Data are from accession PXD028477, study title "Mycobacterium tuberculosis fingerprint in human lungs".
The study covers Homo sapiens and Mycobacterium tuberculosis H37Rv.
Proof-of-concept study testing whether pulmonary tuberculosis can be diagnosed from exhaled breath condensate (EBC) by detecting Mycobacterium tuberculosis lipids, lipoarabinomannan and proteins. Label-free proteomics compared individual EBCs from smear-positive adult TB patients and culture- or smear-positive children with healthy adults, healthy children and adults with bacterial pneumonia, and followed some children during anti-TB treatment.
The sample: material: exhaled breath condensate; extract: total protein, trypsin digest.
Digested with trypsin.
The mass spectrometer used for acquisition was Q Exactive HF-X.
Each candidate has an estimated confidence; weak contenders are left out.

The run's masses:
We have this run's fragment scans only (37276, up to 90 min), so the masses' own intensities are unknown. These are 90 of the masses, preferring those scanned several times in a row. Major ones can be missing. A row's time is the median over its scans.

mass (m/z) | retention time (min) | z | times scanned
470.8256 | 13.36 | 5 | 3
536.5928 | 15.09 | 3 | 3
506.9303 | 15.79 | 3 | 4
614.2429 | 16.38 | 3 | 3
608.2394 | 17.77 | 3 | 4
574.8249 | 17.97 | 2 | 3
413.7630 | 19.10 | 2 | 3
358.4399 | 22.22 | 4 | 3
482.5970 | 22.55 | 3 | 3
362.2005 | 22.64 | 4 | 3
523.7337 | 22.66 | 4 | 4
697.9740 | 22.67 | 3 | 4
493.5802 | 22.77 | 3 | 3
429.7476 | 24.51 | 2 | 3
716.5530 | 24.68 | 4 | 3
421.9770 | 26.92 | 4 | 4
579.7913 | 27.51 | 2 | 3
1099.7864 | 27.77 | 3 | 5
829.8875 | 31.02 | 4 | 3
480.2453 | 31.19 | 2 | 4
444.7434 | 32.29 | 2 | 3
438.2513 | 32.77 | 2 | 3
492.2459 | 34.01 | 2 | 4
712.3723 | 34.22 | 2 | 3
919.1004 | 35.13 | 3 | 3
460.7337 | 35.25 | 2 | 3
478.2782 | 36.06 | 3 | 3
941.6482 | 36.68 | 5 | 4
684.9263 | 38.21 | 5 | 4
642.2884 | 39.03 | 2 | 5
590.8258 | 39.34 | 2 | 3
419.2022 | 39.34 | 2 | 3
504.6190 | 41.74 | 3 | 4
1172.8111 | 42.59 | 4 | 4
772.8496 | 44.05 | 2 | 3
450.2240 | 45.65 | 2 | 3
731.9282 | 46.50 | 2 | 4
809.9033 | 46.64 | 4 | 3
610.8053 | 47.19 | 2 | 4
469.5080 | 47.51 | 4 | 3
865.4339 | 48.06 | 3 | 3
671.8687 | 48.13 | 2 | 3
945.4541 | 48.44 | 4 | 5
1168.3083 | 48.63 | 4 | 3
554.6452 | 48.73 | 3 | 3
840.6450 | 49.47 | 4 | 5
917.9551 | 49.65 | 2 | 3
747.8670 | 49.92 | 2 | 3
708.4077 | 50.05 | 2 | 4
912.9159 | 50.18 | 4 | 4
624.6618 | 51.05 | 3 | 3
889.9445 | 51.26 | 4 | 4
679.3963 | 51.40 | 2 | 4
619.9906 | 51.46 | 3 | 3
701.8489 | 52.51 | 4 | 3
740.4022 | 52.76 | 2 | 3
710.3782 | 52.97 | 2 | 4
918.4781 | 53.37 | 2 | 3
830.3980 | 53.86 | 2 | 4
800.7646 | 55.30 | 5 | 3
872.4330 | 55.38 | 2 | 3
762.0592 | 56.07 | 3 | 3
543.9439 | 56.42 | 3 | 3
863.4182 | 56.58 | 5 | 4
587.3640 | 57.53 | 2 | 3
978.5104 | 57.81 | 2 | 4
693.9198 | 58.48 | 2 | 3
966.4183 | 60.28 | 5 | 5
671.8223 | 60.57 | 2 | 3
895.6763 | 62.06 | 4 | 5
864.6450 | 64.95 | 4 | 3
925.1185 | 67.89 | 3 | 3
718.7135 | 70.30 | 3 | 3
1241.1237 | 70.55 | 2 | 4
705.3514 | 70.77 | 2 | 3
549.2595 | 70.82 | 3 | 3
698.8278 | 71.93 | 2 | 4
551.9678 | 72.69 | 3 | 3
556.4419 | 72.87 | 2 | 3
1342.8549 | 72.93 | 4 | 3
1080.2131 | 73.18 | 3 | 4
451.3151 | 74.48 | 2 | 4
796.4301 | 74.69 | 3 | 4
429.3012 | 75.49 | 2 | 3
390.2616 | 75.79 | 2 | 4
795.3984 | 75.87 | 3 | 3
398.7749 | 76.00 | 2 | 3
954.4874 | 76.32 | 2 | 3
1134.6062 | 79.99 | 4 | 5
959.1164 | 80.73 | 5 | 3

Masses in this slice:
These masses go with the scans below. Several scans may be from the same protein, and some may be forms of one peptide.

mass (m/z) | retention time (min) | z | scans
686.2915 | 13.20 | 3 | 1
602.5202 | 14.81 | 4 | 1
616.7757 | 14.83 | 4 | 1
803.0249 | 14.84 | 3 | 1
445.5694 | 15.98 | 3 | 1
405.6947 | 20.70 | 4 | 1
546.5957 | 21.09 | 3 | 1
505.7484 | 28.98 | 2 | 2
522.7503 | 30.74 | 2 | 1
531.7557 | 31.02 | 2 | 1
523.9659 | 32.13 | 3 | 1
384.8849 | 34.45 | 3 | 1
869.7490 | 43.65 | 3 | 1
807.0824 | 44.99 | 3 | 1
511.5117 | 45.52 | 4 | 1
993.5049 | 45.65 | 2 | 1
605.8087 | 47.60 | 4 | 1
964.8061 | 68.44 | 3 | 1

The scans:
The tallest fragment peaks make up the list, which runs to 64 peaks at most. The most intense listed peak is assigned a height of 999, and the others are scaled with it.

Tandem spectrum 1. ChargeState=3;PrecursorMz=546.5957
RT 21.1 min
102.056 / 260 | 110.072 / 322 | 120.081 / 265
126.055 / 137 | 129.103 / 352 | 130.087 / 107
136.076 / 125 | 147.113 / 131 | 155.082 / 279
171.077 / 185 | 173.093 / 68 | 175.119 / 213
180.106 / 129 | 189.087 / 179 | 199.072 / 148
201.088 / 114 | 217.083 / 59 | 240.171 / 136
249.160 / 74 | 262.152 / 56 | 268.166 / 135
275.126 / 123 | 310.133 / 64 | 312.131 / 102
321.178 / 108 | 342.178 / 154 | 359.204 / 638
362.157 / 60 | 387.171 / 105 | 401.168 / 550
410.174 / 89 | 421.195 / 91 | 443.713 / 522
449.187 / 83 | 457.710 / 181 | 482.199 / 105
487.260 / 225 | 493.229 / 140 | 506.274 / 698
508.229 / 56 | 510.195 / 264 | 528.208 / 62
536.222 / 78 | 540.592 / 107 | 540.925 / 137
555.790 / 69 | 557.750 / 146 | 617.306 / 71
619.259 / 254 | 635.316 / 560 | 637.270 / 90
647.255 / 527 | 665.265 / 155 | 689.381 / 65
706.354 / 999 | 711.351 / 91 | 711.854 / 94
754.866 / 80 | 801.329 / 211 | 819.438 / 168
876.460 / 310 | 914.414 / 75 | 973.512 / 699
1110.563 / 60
Assignment: ESSSHHPGIAEFPSR
Confidence: near certain
Could also be: none close
Source protein: Fibrinogen alpha chain (FGA, P02671)
Annotated peaks: 102.056 a_1, 110.072 imm. H, 120.081 imm. F, 155.082 PG internal, 173.093 AE-CO internal, 175.119 y_1, 180.106 y_3 2+, 189.087 a_2, 199.072 b_2-H2O, 201.088 AE internal, 217.083 b_2, 262.152 y_2, 268.166 PGI internal, 275.126 HH internal, 312.131 SSH internal, 342.178 y_3-NH3, 359.204 y_3, 362.157 SHH internal, 401.168 b_8-H2O 2+, 410.174 b_8 2+, 449.187 SSHH internal, 457.710 b_9-H2O 2+, 487.260 y_9 2+, 493.229 b_10-H2O 2+, 506.274 y_4, 510.195 b_5-H2O, 528.208 b_5, 540.592 prec-H2O 3+, 540.925 prec-NH3 3+, 555.790 y_10 2+, 557.750 b_11-H2O 2+, 617.306 y_5-H2O, 635.316 y_5, 637.270 a_6, 647.255 b_6-H2O, 665.265 b_6, 706.354 y_6, 711.351 y_13 2+, 711.854 y_13 2+ iso1, 754.866 y_14 2+, 801.329 b_8-H2O, 819.438 y_7, 876.460 y_8, 914.414 b_9-H2O, 973.512 y_9, 1110.563 y_10

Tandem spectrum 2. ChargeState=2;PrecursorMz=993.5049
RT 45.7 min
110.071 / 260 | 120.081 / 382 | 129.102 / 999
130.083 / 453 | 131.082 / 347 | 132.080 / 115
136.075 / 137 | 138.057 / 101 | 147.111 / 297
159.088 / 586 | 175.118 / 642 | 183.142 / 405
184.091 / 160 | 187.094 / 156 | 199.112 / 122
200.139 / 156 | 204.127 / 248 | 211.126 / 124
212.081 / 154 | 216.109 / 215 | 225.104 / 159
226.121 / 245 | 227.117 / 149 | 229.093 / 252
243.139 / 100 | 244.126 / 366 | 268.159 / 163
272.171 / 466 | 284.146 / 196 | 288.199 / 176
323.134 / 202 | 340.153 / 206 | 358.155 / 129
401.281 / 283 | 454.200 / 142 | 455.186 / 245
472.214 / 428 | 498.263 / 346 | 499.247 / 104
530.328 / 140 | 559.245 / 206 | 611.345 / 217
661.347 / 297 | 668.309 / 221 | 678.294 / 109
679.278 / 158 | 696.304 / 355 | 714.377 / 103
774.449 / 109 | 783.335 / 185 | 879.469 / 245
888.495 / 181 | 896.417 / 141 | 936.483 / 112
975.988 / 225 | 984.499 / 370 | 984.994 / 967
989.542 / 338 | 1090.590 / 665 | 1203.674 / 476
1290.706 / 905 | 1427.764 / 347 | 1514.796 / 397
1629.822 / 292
Assignment: NNKDSHSLTTNIMEILR
Confidence: near certain
Could also be: none close
Source protein: Fibrinogen alpha chain (FGA, P02671)
Annotated peaks: 110.071 imm. H, 175.118 y_1, 229.093 b_2, 288.199 y_2, 454.200 b_4-H2O, 455.186 b_4-NH3, 472.214 b_4, 530.328 y_4, 559.245 b_5, 668.309 a_6, 678.294 b_6-H2O, 679.278 b_6-NH3, 696.304 b_6, 774.449 y_6, 783.335 b_7, 879.469 y_15 2+, 888.495 y_7, 896.417 b_8, 936.483 y_16 2+, 984.499 prec-H2O 2+, 984.994 prec-NH3 2+, 989.542 y_8, 1090.590 y_9, 1203.674 y_10, 1290.706 y_11, 1427.764 y_12, 1514.796 y_13, 1629.822 y_14

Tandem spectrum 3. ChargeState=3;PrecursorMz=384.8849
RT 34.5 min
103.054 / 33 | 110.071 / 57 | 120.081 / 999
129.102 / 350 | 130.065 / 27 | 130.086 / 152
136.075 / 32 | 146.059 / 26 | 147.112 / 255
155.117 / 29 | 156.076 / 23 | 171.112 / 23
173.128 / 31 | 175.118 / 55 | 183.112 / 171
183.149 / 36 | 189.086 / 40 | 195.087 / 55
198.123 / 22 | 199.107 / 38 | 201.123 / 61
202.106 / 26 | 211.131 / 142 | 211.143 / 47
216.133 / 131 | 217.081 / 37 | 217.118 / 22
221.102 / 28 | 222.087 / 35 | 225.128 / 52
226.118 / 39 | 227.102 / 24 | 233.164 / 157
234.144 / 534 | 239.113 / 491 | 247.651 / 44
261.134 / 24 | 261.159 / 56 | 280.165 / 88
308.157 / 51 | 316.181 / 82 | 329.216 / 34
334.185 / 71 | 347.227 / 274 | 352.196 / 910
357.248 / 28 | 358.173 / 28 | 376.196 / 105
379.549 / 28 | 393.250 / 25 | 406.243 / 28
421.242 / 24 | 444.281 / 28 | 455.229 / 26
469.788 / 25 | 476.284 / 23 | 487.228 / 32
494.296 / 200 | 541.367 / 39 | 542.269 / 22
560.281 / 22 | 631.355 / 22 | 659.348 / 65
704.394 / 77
Assignment: THLPE[-18.0106]VFLSK
Confidence: very likely
Could also be: none close
Source protein: Vitamin D-binding protein (GC, P02774)
Annotated peaks: 110.071 imm. H, 120.081 imm. F, 129.102 y_1-H2O, 130.086 y_1-NH3, 147.112 y_1, 173.128 LS-CO internal, 183.112 LS-H2O internal, 183.149 LP-CO internal, 201.123 LS internal, 211.143 LP internal, 216.133 y_2-H2O, 217.118 y_2-NH3, 221.102 b_2-H2O, 225.128 b_4 2+, 233.164 FL-CO internal, 234.144 y_2, 239.113 b_2, 247.651 y_4 2+, 261.159 FL internal, 308.157 PE[-18.0106]V internal, 329.216 y_3-H2O, 334.185 b_3-H2O, 347.227 y_3, 352.196 b_3, 358.173 E[-18.0106]VF internal, 421.242 LPE[-18.0106]V internal, 455.229 PE[-18.0106]VF internal, 476.284 y_4-H2O, 494.296 y_4, 542.269 b_5-H2O, 560.281 b_5, 631.355 a_6, 659.348 b_6, 704.394 y_6

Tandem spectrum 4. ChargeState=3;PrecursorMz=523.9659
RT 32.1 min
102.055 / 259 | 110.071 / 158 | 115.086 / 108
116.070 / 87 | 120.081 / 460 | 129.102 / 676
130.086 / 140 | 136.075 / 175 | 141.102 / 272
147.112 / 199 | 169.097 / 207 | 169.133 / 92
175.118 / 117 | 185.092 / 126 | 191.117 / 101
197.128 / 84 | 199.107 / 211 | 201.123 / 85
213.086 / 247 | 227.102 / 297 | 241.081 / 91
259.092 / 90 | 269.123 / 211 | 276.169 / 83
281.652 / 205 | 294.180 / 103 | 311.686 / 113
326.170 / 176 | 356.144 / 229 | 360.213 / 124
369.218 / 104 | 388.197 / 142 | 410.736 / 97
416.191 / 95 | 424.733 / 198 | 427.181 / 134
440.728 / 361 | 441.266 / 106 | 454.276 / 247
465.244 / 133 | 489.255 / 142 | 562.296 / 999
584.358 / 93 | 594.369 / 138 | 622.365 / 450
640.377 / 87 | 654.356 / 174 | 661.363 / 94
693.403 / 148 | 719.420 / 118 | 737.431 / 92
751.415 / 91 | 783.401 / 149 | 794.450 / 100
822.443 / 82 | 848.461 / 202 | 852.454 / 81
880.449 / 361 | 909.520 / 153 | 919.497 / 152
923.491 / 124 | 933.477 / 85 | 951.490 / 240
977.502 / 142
Assignment: KMKPVPDLVPGNFK
Confidence: very likely
Could also be: none close
Source protein: Fibrinogen alpha chain (FGA, P02671)
Annotated peaks: 120.081 imm. F, 129.102 y_1-H2O, 130.086 y_1-NH3, 147.112 y_1, 269.123 PGN internal, 276.169 y_2-H2O, 281.652 y_5 2+, 294.180 y_2, 326.170 PDL internal, 416.191 PGNF internal, 465.244 y_4, 562.296 y_5, 584.358 b_5, 661.363 y_6, 909.520 b_8

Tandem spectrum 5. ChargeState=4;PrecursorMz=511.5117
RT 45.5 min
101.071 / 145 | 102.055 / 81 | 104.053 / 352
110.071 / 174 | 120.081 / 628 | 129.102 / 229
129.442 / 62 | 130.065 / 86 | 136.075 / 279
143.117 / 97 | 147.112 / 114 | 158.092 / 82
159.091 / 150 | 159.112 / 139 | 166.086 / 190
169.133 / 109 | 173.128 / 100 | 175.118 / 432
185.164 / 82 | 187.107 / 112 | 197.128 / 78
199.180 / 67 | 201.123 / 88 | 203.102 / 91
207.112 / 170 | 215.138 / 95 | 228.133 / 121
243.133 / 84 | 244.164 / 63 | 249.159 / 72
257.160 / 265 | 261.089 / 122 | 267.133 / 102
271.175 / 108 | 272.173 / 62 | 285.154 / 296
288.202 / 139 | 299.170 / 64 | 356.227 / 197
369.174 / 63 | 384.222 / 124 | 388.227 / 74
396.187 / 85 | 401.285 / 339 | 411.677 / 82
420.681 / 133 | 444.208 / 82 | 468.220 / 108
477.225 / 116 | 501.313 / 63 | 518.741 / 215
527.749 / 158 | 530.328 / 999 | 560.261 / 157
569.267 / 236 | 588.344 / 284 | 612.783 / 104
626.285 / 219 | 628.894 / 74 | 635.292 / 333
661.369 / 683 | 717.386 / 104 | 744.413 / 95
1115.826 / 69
Assignment: [+57.0215]-NNKDSHSLTTNIMEILR
Confidence: long shot
Could also be: NNK[+57.0215]DSHSLTTNIMEILR, long shot; NNKDSH[+57.0215]SLTTNIMEILR, long shot
The peaks do not settle the modification site.
Source protein: Fibrinogen alpha chain (FGA, P02671), if the peptide is right
Annotated peaks (first sequence): 102.055 imm. E, 104.053 imm. M, 110.071 imm. H, 158.092 y_1-NH3, 173.128 SL-CO internal, 175.118 y_1, 197.128 LT-H2O internal, 201.123 SL internal, 203.102 TT internal, 215.138 LT internal, 228.133 NI internal, 243.133 EI internal, 261.089 ME internal, 271.175 y_2-NH3, 288.202 y_2, 401.285 y_3, 411.677 b_7-H2O 2+, 420.681 b_7 2+, 468.220 b_8-H2O 2+, 477.225 b_8 2+, 518.741 b_9-H2O 2+, 527.749 b_9 2+, 530.328 y_4, 569.267 b_10-H2O 2+, 626.285 b_11-H2O 2+, 635.292 b_11 2+, 661.369 y_5

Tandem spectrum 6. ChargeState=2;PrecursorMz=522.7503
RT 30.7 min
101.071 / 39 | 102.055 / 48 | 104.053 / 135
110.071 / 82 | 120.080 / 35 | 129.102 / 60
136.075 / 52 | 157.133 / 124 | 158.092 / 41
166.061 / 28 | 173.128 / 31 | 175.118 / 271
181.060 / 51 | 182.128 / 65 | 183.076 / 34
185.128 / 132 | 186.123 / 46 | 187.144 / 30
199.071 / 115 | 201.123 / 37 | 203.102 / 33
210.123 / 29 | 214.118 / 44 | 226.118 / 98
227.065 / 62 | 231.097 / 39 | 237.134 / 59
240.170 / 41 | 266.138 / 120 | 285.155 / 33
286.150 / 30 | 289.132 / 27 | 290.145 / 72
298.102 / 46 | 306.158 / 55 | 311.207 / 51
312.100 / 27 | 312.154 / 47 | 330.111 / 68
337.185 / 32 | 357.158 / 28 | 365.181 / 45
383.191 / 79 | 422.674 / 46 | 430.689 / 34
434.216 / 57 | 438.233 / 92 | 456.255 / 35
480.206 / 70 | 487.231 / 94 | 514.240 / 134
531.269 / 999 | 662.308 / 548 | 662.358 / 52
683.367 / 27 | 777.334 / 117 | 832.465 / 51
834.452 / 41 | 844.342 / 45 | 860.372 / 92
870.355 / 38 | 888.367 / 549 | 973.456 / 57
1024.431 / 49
Assignment: ALT[-18.0106]DMPQMR
Confidence: very likely
Could also be: none close
Source protein: Fibrinogen alpha chain (FGA, P02671)
Annotated peaks: 101.071 imm. Q, 104.053 imm. M, 157.133 a_2, 158.092 y_1-NH3, 175.118 y_1, 181.060 T[-18.0106]D-H2O internal, 185.128 b_2, 199.071 T[-18.0106]D internal, 226.118 PQ internal, 240.170 a_3, 266.138 y_4 2+, 289.132 y_2-NH3, 306.158 y_2, 312.100 T[-18.0106]DM-H2O internal, 312.154 LT[-18.0106]D internal, 330.111 T[-18.0106]DM internal, 357.158 MPQ internal, 365.181 b_4-H2O, 383.191 b_4, 430.689 y_7 2+, 434.216 y_3, 487.231 y_8 2+, 531.269 y_4, 662.308 y_5, 777.334 y_6, 860.372 y_7, 973.456 y_8

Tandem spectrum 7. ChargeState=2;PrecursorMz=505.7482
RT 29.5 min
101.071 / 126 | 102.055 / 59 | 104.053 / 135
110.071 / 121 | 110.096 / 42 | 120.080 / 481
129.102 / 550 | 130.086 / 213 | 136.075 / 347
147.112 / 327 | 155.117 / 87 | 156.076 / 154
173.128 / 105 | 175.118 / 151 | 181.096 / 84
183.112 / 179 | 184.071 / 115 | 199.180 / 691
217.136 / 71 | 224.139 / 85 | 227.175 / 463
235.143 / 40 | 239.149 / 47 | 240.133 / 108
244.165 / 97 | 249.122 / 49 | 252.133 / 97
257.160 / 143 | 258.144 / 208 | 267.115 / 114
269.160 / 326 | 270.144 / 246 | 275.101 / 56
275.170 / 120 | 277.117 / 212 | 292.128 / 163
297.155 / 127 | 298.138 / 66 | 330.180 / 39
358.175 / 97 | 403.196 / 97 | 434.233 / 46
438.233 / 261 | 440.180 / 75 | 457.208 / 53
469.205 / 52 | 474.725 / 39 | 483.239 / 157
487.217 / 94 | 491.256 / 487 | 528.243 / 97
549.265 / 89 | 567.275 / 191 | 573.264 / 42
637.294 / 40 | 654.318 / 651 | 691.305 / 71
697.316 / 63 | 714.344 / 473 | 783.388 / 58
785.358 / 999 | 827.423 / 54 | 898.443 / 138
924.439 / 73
Assignment: NS[-18.0106]LFEYQK
Confidence: very likely
Could also be: none close
Source protein: Fibrinogen alpha chain (FGA, P02671)
Annotated peaks: 101.071 imm. Q, 102.055 imm. E, 120.080 imm. F, 129.102 y_1-H2O, 130.086 y_1-NH3, 136.075 imm. Y, 147.112 y_1, 156.076 a_2, 184.071 b_2, 257.160 y_2-H2O, 258.144 y_2-NH3, 269.160 a_3, 275.170 y_2, 297.155 b_3, 330.180 S[-18.0106]LF internal, 438.233 y_3, 440.180 FEY internal, 549.265 y_4-H2O, 567.275 y_4, 573.264 b_5, 697.316 y_5-NH3, 714.344 y_5, 827.423 y_6

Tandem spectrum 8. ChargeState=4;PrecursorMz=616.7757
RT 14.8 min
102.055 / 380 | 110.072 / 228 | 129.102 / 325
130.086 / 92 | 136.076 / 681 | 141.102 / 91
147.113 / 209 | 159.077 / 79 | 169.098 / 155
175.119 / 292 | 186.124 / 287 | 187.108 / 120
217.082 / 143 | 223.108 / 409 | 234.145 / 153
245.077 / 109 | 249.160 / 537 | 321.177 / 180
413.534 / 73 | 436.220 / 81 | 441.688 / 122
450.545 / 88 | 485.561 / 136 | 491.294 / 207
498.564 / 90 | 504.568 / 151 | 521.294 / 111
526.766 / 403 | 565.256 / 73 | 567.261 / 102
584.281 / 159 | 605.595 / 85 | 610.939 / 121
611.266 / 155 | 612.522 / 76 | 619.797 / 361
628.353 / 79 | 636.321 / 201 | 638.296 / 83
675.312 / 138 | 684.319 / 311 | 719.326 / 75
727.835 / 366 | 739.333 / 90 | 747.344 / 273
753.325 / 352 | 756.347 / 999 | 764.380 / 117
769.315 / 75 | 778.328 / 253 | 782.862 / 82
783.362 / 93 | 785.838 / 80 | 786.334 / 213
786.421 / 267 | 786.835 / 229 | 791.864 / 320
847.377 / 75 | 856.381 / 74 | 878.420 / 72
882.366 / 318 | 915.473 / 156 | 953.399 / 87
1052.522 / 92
Assignment: SYK[+57.0215]MADEAGSEADHEGTHSTKR
Confidence: likely
Could also be: [+57.0215]-SYKMADEAGSEADHEGTHSTKR, long shot
The peaks do not settle the modification site.
Source protein: Fibrinogen alpha chain (FGA, P02671), if the peptide is right
Annotated peaks (first sequence): 102.055 imm. E, 110.072 imm. H, 136.076 imm. Y, 159.077 GT internal, 175.119 y_1, 217.082 SE internal, 223.108 a_2, 245.077 DE internal, 413.534 y_11 3+, 436.220 b_3, 441.688 b_7 2+, 485.561 y_13 3+, 491.294 y_4, 504.568 y_14 3+, 526.766 y_9 2+, 567.261 b_4, 584.281 y_10 2+, 612.522 prec-NH3 4+, 619.797 y_11 2+, 628.353 y_5, 638.296 b_5, 675.312 y_12-H2O 2+, 684.319 y_12 2+, 719.326 y_13-NH3 2+, 727.835 y_13 2+, 747.344 y_14-H2O 2+, 753.325 b_6, 756.347 y_14 2+, 782.862 y_15-H2O 2+, 783.362 y_15-H2O 2+ iso1, 786.421 y_7, 791.864 y_15 2+, 847.377 y_16-H2O 2+, 856.381 y_16 2+, 882.366 b_7, 915.473 y_8, 953.399 b_8, 1052.522 y_9

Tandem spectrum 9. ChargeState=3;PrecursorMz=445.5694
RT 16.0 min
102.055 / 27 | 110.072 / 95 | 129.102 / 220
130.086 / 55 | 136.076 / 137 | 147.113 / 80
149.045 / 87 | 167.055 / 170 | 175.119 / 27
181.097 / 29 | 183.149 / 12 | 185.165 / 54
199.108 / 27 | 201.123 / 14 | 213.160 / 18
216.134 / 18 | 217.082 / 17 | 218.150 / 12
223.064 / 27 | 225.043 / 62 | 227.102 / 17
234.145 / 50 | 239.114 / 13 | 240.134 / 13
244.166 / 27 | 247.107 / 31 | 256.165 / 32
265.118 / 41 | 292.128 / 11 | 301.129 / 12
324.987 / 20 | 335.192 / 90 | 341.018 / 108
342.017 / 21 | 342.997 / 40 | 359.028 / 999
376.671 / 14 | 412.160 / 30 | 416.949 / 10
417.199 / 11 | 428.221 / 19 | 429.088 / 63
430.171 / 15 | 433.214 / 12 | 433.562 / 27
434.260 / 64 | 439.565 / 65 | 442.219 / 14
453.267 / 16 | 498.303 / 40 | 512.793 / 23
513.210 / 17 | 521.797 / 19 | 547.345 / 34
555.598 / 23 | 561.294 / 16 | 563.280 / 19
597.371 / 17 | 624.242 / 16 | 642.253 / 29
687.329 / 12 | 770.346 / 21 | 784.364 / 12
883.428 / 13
Assignment: EYHTEKLVTSK
Confidence: near certain
Could also be: none close
Source protein: Fibrinogen alpha chain (FGA, P02671)
Annotated peaks: 102.055 a_1, 110.072 imm. H, 129.102 y_1-H2O, 130.086 y_1-NH3, 136.076 imm. Y, 147.113 y_1, 216.134 y_2-H2O, 234.145 y_2, 265.118 a_2, 335.192 y_3, 412.160 b_3-H2O, 430.171 b_3, 434.260 y_4, 439.565 prec-H2O 3+, 442.219 b_7-H2O 2+, 453.267 y_8 2+, 512.793 y_9-H2O 2+, 513.210 b_4-H2O, 521.797 y_9 2+, 547.345 y_5, 642.253 b_5-H2O, 770.346 b_6-H2O, 883.428 b_7-H2O

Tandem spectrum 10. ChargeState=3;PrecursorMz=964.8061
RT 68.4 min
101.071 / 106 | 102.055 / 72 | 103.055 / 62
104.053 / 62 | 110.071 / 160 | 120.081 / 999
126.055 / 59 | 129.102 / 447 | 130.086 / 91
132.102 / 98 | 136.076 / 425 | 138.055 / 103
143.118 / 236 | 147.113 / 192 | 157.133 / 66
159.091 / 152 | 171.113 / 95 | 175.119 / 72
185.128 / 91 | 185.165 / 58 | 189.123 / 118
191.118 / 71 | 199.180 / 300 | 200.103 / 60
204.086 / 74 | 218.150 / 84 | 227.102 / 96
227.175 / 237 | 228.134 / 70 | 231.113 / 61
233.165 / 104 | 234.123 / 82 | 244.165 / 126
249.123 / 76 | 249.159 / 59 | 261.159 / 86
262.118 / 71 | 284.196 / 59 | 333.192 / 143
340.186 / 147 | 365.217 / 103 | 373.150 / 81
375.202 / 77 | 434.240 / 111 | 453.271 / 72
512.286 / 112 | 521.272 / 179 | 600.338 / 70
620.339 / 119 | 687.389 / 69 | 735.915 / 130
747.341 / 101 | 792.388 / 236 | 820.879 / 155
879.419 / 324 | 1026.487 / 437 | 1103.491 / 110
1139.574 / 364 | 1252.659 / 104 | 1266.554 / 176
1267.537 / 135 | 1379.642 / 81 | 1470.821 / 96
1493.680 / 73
Assignment: ILEDMQEEDYLNFILFSGDVSTWK
Confidence: very likely
Could also be: none close
Source protein: Inter-alpha-trypsin inhibitor heavy chain H3 (ITIH3, Q06033)
Annotated peaks: 101.071 imm. Q, 102.055 imm. E, 104.053 imm. M, 120.081 imm. F, 129.102 y_1-H2O, 130.086 y_1-NH3, 136.076 imm. Y, 147.113 y_1, 159.091 imm. W, 199.180 a_2, 227.175 b_2, 228.134 LN internal, 233.165 FI-CO internal, 234.123 NF-CO internal, 261.159 FI internal, 262.118 NF internal, 333.192 y_2, 375.202 LNF internal, 434.240 y_3, 521.272 y_4, 620.339 y_5, 792.388 y_7, 879.419 y_8, 1026.487 y_9, 1139.574 y_10, 1252.659 y_11

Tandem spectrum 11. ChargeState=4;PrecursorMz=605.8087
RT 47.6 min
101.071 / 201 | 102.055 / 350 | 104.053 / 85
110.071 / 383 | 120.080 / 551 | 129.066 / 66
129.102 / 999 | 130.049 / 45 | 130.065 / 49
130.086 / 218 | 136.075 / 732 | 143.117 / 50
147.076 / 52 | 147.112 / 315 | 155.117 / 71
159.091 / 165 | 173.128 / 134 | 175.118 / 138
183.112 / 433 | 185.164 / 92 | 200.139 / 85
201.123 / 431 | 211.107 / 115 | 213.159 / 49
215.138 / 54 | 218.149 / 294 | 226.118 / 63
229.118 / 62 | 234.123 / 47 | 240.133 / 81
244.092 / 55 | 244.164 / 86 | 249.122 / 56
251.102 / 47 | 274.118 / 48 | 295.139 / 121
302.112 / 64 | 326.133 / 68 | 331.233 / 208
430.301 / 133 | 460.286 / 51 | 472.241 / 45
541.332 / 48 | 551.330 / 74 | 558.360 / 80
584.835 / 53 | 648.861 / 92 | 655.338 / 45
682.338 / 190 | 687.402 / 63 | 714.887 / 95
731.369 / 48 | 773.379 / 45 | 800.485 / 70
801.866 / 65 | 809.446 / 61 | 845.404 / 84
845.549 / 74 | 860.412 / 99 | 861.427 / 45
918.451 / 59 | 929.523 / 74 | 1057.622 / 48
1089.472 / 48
Assignment: EVDLKDYEDQQKQ[+0.9840]LEQVIAK
Confidence: near certain
Could also be: none close
Source protein: Fibrinogen alpha chain (FGA, P02671)
Annotated peaks: 101.071 imm. Q, 102.055 a_1, 129.102 y_1-H2O, 130.086 y_1-NH3, 136.075 imm. Y, 147.112 y_1, 185.164 VI-CO internal, 200.139 y_2-H2O, 201.123 a_2, 211.107 b_2-H2O, 213.159 VI internal, 218.149 y_2, 229.118 b_2, 244.092 DQ internal, 326.133 b_3-H2O, 331.233 y_3, 430.301 y_4, 472.241 DLKD internal, 541.332 y_5-NH3, 558.360 y_5, 584.835 y_10-NH3 2+, 648.861 y_11-NH3 2+, 655.338 y_16 3+, 682.338 b_6-H2O, 687.402 y_6, 714.887 y_12 2+, 731.369 y_18 3+, 800.485 y_7, 801.866 b_13-H2O 2+, 845.404 b_7-H2O, 918.451 y_15 2+, 929.523 y_8, 1057.622 y_9, 1089.472 b_9-H2O

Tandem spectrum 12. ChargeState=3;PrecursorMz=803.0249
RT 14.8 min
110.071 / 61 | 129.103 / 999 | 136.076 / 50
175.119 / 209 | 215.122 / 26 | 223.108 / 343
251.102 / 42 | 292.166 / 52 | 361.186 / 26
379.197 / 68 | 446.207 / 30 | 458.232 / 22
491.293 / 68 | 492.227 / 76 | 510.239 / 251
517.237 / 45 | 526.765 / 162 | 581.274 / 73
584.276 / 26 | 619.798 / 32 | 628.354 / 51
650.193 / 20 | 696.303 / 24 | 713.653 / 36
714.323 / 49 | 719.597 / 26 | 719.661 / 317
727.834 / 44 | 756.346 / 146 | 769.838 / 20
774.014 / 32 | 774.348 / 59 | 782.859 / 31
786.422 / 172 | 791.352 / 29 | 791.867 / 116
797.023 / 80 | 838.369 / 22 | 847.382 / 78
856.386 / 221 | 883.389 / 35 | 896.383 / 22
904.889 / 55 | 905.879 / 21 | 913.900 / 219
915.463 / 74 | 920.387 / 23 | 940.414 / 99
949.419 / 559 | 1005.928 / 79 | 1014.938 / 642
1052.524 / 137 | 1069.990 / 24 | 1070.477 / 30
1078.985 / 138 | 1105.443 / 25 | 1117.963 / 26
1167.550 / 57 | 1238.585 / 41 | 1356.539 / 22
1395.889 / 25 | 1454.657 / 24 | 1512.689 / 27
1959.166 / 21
Assignment: SYKMADEAGSEADHEGTHSTKR
Confidence: near certain
Could also be: none close
Source protein: Fibrinogen alpha chain (FGA, P02671)
Annotated peaks: 110.071 imm. H, 136.076 imm. Y, 175.119 y_1, 223.108 a_2, 251.102 b_2, 292.166 YK internal, 361.186 b_3-H2O, 379.197 b_3, 446.207 KMAD internal, 458.232 y_8 2+, 491.293 y_4, 492.227 b_4-H2O, 510.239 b_4, 526.765 y_9 2+, 581.274 b_5, 584.276 y_10 2+, 619.798 y_11 2+, 628.354 y_5, 696.303 b_6, 719.661 y_20 3+, 727.834 y_13 2+, 756.346 y_14 2+, 774.014 y_21 3+, 774.348 y_21 3+ iso1, 782.859 y_15-H2O 2+, 786.422 y_7, 791.867 y_15 2+, 797.023 prec-H2O 3+, 847.382 y_16-H2O 2+, 856.386 y_16 2+, 896.383 b_8, 904.889 y_17-H2O 2+, 913.900 y_17 2+, 915.463 y_8, 940.414 y_18-H2O 2+, 949.419 y_18 2+, 1005.928 y_19-H2O 2+, 1014.938 y_19 2+, 1052.524 y_9, 1069.990 y_20-H2O 2+, 1070.477 y_20-NH3 2+, 1078.985 y_20 2+, 1167.550 y_10, 1238.585 y_11, 1454.657 y_13

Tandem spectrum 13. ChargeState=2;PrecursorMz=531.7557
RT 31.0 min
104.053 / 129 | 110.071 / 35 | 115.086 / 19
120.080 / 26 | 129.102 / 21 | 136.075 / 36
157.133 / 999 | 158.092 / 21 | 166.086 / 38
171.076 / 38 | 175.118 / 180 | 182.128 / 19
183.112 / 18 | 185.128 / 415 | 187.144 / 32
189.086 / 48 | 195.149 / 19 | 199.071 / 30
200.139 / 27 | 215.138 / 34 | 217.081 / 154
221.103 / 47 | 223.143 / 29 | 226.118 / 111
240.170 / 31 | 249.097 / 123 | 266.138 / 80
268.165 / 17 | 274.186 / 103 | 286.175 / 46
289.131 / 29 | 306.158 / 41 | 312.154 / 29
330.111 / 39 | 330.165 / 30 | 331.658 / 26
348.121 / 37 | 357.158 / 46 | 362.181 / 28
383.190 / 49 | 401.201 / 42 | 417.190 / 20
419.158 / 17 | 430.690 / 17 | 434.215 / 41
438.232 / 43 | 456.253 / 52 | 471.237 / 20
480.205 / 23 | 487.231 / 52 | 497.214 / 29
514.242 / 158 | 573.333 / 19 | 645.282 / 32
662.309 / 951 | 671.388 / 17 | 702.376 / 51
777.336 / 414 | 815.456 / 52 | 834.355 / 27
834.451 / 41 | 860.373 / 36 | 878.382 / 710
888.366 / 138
Relative to scan 6, the neutral mass is about 18.01 Da heavier. Recurring here: that scan's b_2, y_1, y_2, y_3, y_4 2+, y_5 and y_6. Moved by the same mass: that scan's b_4 to 401.201, y_7 to 878.382.
Assignment: ALTDMPQMR
Confidence: near certain
Could also be: none close
Source protein: Fibrinogen alpha chain (FGA, P02671)
Annotated peaks: 104.053 imm. M, 157.133 a_2, 158.092 y_1-NH3, 175.118 y_1, 185.128 b_2, 187.144 LT-CO internal, 189.086 TD-CO internal, 199.071 TD-H2O internal, 215.138 LT internal, 217.081 TD internal, 226.118 PQ internal, 266.138 y_4 2+, 268.165 b_3-H2O, 286.175 b_3, 289.131 y_2-NH3, 306.158 y_2, 312.154 LTD-H2O internal, 330.111 TDM-H2O internal, 330.165 LTD internal, 331.658 y_5 2+, 348.121 TDM internal, 357.158 MPQ internal, 383.190 b_4-H2O, 401.201 b_4, 417.190 y_3-NH3, 430.690 y_7-H2O 2+, 434.215 y_3, 487.231 y_8-H2O 2+, 645.282 y_5-NH3, 662.309 y_5, 777.336 y_6, 860.373 y_7-H2O, 878.382 y_7

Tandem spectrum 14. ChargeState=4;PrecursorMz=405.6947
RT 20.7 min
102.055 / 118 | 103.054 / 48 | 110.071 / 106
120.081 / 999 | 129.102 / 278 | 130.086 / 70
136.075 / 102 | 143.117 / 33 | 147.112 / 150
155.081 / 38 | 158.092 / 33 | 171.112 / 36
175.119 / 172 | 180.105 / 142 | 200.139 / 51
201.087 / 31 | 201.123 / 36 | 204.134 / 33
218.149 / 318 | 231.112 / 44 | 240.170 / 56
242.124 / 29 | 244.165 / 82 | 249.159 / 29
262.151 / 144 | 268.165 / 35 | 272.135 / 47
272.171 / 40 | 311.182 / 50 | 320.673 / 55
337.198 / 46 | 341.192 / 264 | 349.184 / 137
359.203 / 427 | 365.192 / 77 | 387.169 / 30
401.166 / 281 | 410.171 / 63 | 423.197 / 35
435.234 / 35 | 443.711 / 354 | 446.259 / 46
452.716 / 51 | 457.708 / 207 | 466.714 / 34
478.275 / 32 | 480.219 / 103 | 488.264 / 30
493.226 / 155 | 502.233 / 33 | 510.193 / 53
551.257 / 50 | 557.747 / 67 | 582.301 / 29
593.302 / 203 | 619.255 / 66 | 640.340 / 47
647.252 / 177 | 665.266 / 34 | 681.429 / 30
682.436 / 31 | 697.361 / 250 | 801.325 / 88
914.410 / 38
Assignment: no reliable match

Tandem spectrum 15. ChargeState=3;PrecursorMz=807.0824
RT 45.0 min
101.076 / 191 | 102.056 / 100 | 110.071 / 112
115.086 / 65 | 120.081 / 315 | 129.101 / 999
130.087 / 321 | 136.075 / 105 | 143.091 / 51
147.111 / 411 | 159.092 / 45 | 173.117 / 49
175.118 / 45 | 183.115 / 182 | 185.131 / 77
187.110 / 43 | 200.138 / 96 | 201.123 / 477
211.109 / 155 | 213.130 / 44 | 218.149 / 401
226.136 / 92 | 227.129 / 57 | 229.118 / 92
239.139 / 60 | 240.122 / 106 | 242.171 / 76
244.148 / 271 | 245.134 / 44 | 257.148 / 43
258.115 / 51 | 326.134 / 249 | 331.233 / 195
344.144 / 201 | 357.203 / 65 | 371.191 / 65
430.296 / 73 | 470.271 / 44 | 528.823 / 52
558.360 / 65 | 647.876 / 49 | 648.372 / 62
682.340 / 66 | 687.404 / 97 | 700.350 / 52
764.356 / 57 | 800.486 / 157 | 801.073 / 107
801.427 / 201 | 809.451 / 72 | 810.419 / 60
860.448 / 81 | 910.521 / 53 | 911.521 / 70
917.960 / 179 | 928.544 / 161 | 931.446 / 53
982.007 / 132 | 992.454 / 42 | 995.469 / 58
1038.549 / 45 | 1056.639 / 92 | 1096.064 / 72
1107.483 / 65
Compared with scan 11, the neutral mass is about 0.98 Da lighter. The peaks in common include that scan's b_2, y_1, y_2, y_3, y_5, y_6 and y_7. Shifted by that mass, divided by the ion's charge: that scan's y_8 to 928.544, y_9 to 1056.639, y_15 2+ to 917.960.
Assignment: EVDLKDYEDQQKQLEQVIAK
Confidence: near certain
Could also be: none close
Source protein: Fibrinogen alpha chain (FGA, P02671)
Annotated peaks: 102.056 a_1, 129.101 y_1-H2O, 130.087 y_1-NH3, 136.075 imm. Y, 147.111 y_1, 200.138 y_2-H2O, 201.123 a_2, 211.109 b_2-H2O, 218.149 y_2, 229.118 b_2, 326.134 b_3-H2O, 331.233 y_3, 344.144 b_3, 371.191 QLE internal, 528.823 y_9 2+, 558.360 y_5, 647.876 y_11-H2O 2+, 648.372 y_11-NH3 2+, 682.340 b_6-H2O, 687.404 y_6, 700.350 b_6, 800.486 y_7, 801.073 prec-H2O 3+, 860.448 y_14 2+, 911.521 y_8-NH3, 917.960 y_15 2+, 928.544 y_8, 931.446 b_15 2+, 982.007 y_16 2+, 992.454 b_8, 995.469 b_16 2+, 1038.549 y_17 2+, 1056.639 y_9, 1096.064 y_18 2+, 1107.483 b_9

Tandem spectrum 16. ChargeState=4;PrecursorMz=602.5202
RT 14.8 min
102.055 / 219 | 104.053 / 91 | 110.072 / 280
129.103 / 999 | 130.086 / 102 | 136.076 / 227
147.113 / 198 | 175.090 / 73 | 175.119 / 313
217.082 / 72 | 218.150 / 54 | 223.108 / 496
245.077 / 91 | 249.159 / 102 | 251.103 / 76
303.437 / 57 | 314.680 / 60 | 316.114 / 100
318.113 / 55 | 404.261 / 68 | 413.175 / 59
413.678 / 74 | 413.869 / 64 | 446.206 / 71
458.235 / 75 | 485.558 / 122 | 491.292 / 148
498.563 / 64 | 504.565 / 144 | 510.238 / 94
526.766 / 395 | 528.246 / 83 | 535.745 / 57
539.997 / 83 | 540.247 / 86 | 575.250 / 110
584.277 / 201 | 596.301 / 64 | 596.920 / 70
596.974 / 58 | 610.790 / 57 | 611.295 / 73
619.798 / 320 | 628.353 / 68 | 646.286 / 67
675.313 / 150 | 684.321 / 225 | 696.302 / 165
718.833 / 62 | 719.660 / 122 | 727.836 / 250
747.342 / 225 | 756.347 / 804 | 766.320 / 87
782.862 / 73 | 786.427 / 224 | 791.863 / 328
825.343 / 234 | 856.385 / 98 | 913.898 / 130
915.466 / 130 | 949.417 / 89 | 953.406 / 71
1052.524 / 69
The same neutral mass as scan 12, at another charge and at about the same time. Recurring here: that scan's y_11 2+, y_13 2+, y_14 2+, y_15 2+, y_16 2+, y_17 2+, y_18 2+ and y_20 3+.
Assignment: SYKMADEAGSEADHEGTHSTKR
Confidence: near certain
Could also be: none close
Source protein: Fibrinogen alpha chain (FGA, P02671)
Annotated peaks: 102.055 imm. E, 104.053 imm. M, 110.072 imm. H, 136.076 imm. Y, 175.119 y_1, 217.082 SE internal, 223.108 a_2, 245.077 DE internal, 251.103 b_2, 314.680 y_5 2+, 316.114 ADE internal, 318.113 MAD internal, 404.261 y_3, 413.175 b_7 2+, 446.206 KMAD internal, 458.235 y_8 2+, 485.558 y_13 3+, 491.292 y_4, 504.565 y_14 3+, 510.238 b_4, 526.766 y_9 2+, 528.246 y_15 3+, 539.997 y_20 4+, 540.247 y_20 4+ iso1, 584.277 y_10 2+, 610.790 y_11-H2O 2+, 611.295 y_11-H2O 2+ iso1, 619.798 y_11 2+, 628.353 y_5, 675.313 y_12-H2O 2+, 684.321 y_12 2+, 696.302 b_6, 718.833 y_13-H2O 2+, 719.660 y_20 3+, 727.836 y_13 2+, 747.342 y_14-H2O 2+, 756.347 y_14 2+, 782.862 y_15-H2O 2+, 786.427 y_7, 791.863 y_15 2+, 825.343 b_7, 856.385 y_16 2+, 913.898 y_17 2+, 915.466 y_8, 949.417 y_18 2+, 953.406 b_9, 1052.524 y_9

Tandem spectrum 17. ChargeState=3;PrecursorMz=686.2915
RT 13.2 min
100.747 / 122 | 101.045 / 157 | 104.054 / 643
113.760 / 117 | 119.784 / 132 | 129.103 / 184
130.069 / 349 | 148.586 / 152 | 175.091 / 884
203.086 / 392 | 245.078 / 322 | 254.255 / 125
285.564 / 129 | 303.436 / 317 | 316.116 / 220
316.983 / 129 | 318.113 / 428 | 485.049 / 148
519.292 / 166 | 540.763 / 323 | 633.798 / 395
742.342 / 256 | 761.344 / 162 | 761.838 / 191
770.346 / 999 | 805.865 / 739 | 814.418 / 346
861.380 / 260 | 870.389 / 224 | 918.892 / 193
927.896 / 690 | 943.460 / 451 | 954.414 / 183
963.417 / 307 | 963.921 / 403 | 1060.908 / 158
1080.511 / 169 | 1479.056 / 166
Assignment: MADEAGSEADHEGTHSTK[+27.9949]R
Confidence: toss-up
Could also be: MADEAGSEADHEGTHS[+27.9949]TKR, long shot; MADEAGSEADHEGTHST[+27.9949]KR, long shot
The peaks do not settle the modification site.
Source protein: Fibrinogen alpha chain (FGA, P02671)
Annotated peaks (first sequence): 104.054 imm. M, 175.091 a_2, 203.086 b_2, 245.078 DE internal, 316.116 ADE internal, 318.113 b_3, 519.292 y_4, 540.763 y_9 2+, 633.798 y_11 2+, 761.344 y_14-H2O 2+, 761.838 y_14-NH3 2+, 770.346 y_14 2+, 805.865 y_15 2+, 814.418 y_7, 861.380 y_16-H2O 2+, 870.389 y_16 2+, 918.892 y_17-H2O 2+, 927.896 y_17 2+, 943.460 y_8, 954.414 y_18-H2O 2+, 963.417 y_18 2+, 963.921 y_18 2+ iso1, 1080.511 y_9

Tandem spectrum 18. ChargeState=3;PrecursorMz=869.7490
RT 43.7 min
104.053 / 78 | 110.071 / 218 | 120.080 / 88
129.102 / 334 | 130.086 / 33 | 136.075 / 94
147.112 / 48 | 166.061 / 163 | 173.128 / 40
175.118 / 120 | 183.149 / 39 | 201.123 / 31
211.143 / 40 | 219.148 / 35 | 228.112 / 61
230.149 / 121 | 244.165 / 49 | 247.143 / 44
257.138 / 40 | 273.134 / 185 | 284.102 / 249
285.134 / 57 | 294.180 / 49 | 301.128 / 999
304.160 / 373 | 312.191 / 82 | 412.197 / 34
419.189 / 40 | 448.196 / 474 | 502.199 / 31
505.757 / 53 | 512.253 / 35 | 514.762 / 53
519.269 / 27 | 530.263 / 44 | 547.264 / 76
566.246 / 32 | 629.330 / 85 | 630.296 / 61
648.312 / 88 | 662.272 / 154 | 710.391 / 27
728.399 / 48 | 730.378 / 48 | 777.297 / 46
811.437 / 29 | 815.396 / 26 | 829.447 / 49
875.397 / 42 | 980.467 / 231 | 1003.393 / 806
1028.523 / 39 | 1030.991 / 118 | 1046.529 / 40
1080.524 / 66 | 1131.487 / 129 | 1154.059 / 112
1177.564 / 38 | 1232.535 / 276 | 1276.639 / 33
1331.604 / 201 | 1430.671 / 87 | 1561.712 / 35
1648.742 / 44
Assignment: YHFVTPLTSMVVTKPEDNEDER
Confidence: near certain
Could also be: none close
Source protein: Inter-alpha-trypsin inhibitor heavy chain H3 (ITIH3, Q06033)
Annotated peaks: 104.053 imm. M, 110.071 imm. H, 120.080 imm. F, 136.075 imm. Y, 173.128 VT-CO internal, 175.118 y_1, 183.149 PL-CO internal, 201.123 VT internal, 211.143 PL internal, 219.148 FV-CO internal, 230.149 TK internal, 247.143 FV internal, 257.138 HF-CO internal, 273.134 a_2, 285.134 HF internal, 294.180 TPL-H2O internal, 301.128 b_2, 304.160 y_2, 312.191 TPL internal, 419.189 y_3, 448.196 b_3, 502.199 y_8 2+, 514.762 b_9-H2O 2+, 519.269 a_4, 530.263 PLTSM internal, 547.264 b_4, 566.246 y_9 2+, 629.330 PLTSMV internal, 630.296 b_5-H2O, 648.312 b_5, 662.272 y_5, 777.297 y_6, 815.396 y_21 3+, 875.397 y_15 2+, 980.467 y_17 2+, 1003.393 y_8, 1028.523 b_9-H2O, 1030.991 y_18 2+, 1046.529 b_9, 1080.524 y_19 2+, 1131.487 y_9, 1154.059 y_20 2+, 1177.564 b_10, 1232.535 y_10, 1276.639 b_11, 1331.604 y_11, 1430.671 y_12, 1561.712 y_13, 1648.742 y_14

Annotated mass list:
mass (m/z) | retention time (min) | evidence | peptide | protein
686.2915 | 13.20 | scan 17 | MADEAGSEADHEGTHSTK[+27.9949]R (site uncertain) | FGA
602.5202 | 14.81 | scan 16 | SYKMADEAGSEADHEGTHSTKR | FGA
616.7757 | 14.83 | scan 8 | SYK[+57.0215]MADEAGSEADHEGTHSTKR (uncertain) | FGA, if the peptide is right
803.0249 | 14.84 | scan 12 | SYKMADEAGSEADHEGTHSTKR | FGA
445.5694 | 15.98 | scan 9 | EYHTEKLVTSK | FGA
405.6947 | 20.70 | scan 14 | not assigned | -
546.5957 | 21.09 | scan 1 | ESSSHHPGIAEFPSR | FGA
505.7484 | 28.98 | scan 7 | NS[-18.0106]LFEYQK | FGA
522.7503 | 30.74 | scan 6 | ALT[-18.0106]DMPQMR | FGA
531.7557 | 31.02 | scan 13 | ALTDMPQMR | FGA
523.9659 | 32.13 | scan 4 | KMKPVPDLVPGNFK | FGA
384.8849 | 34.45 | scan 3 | THLPE[-18.0106]VFLSK | GC
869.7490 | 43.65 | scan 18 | YHFVTPLTSMVVTKPEDNEDER | ITIH3
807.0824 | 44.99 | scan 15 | EVDLKDYEDQQKQLEQVIAK | FGA
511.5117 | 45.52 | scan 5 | [+57.0215]-NNKDSHSLTTNIMEILR (only a guess) | FGA, if the peptide is right
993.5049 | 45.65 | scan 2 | NNKDSHSLTTNIMEILR | FGA
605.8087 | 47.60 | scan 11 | EVDLKDYEDQQKQ[+0.9840]LEQVIAK | FGA
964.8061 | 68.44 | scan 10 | ILEDMQEEDYLNFILFSGDVSTWK | ITIH3

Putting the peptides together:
- Scans 1, 2, 4, 6, 7, 9, 11, 12, 13, 15, 16 and 17: 9 peptides of Fibrinogen alpha chain (FGA, P02671). These scans cover residues 90-114, 191-210, 225-238, 250-258, 427-437, 559-573 and 600-621 of its 866 residues. Scans 5 and 8 may belong here too.
- Scans 10 and 18: 2 peptides of Inter-alpha-trypsin inhibitor heavy chain H3 (ITIH3, Q06033). These scans cover residues 310-333 and 592-613 of its 890 residues.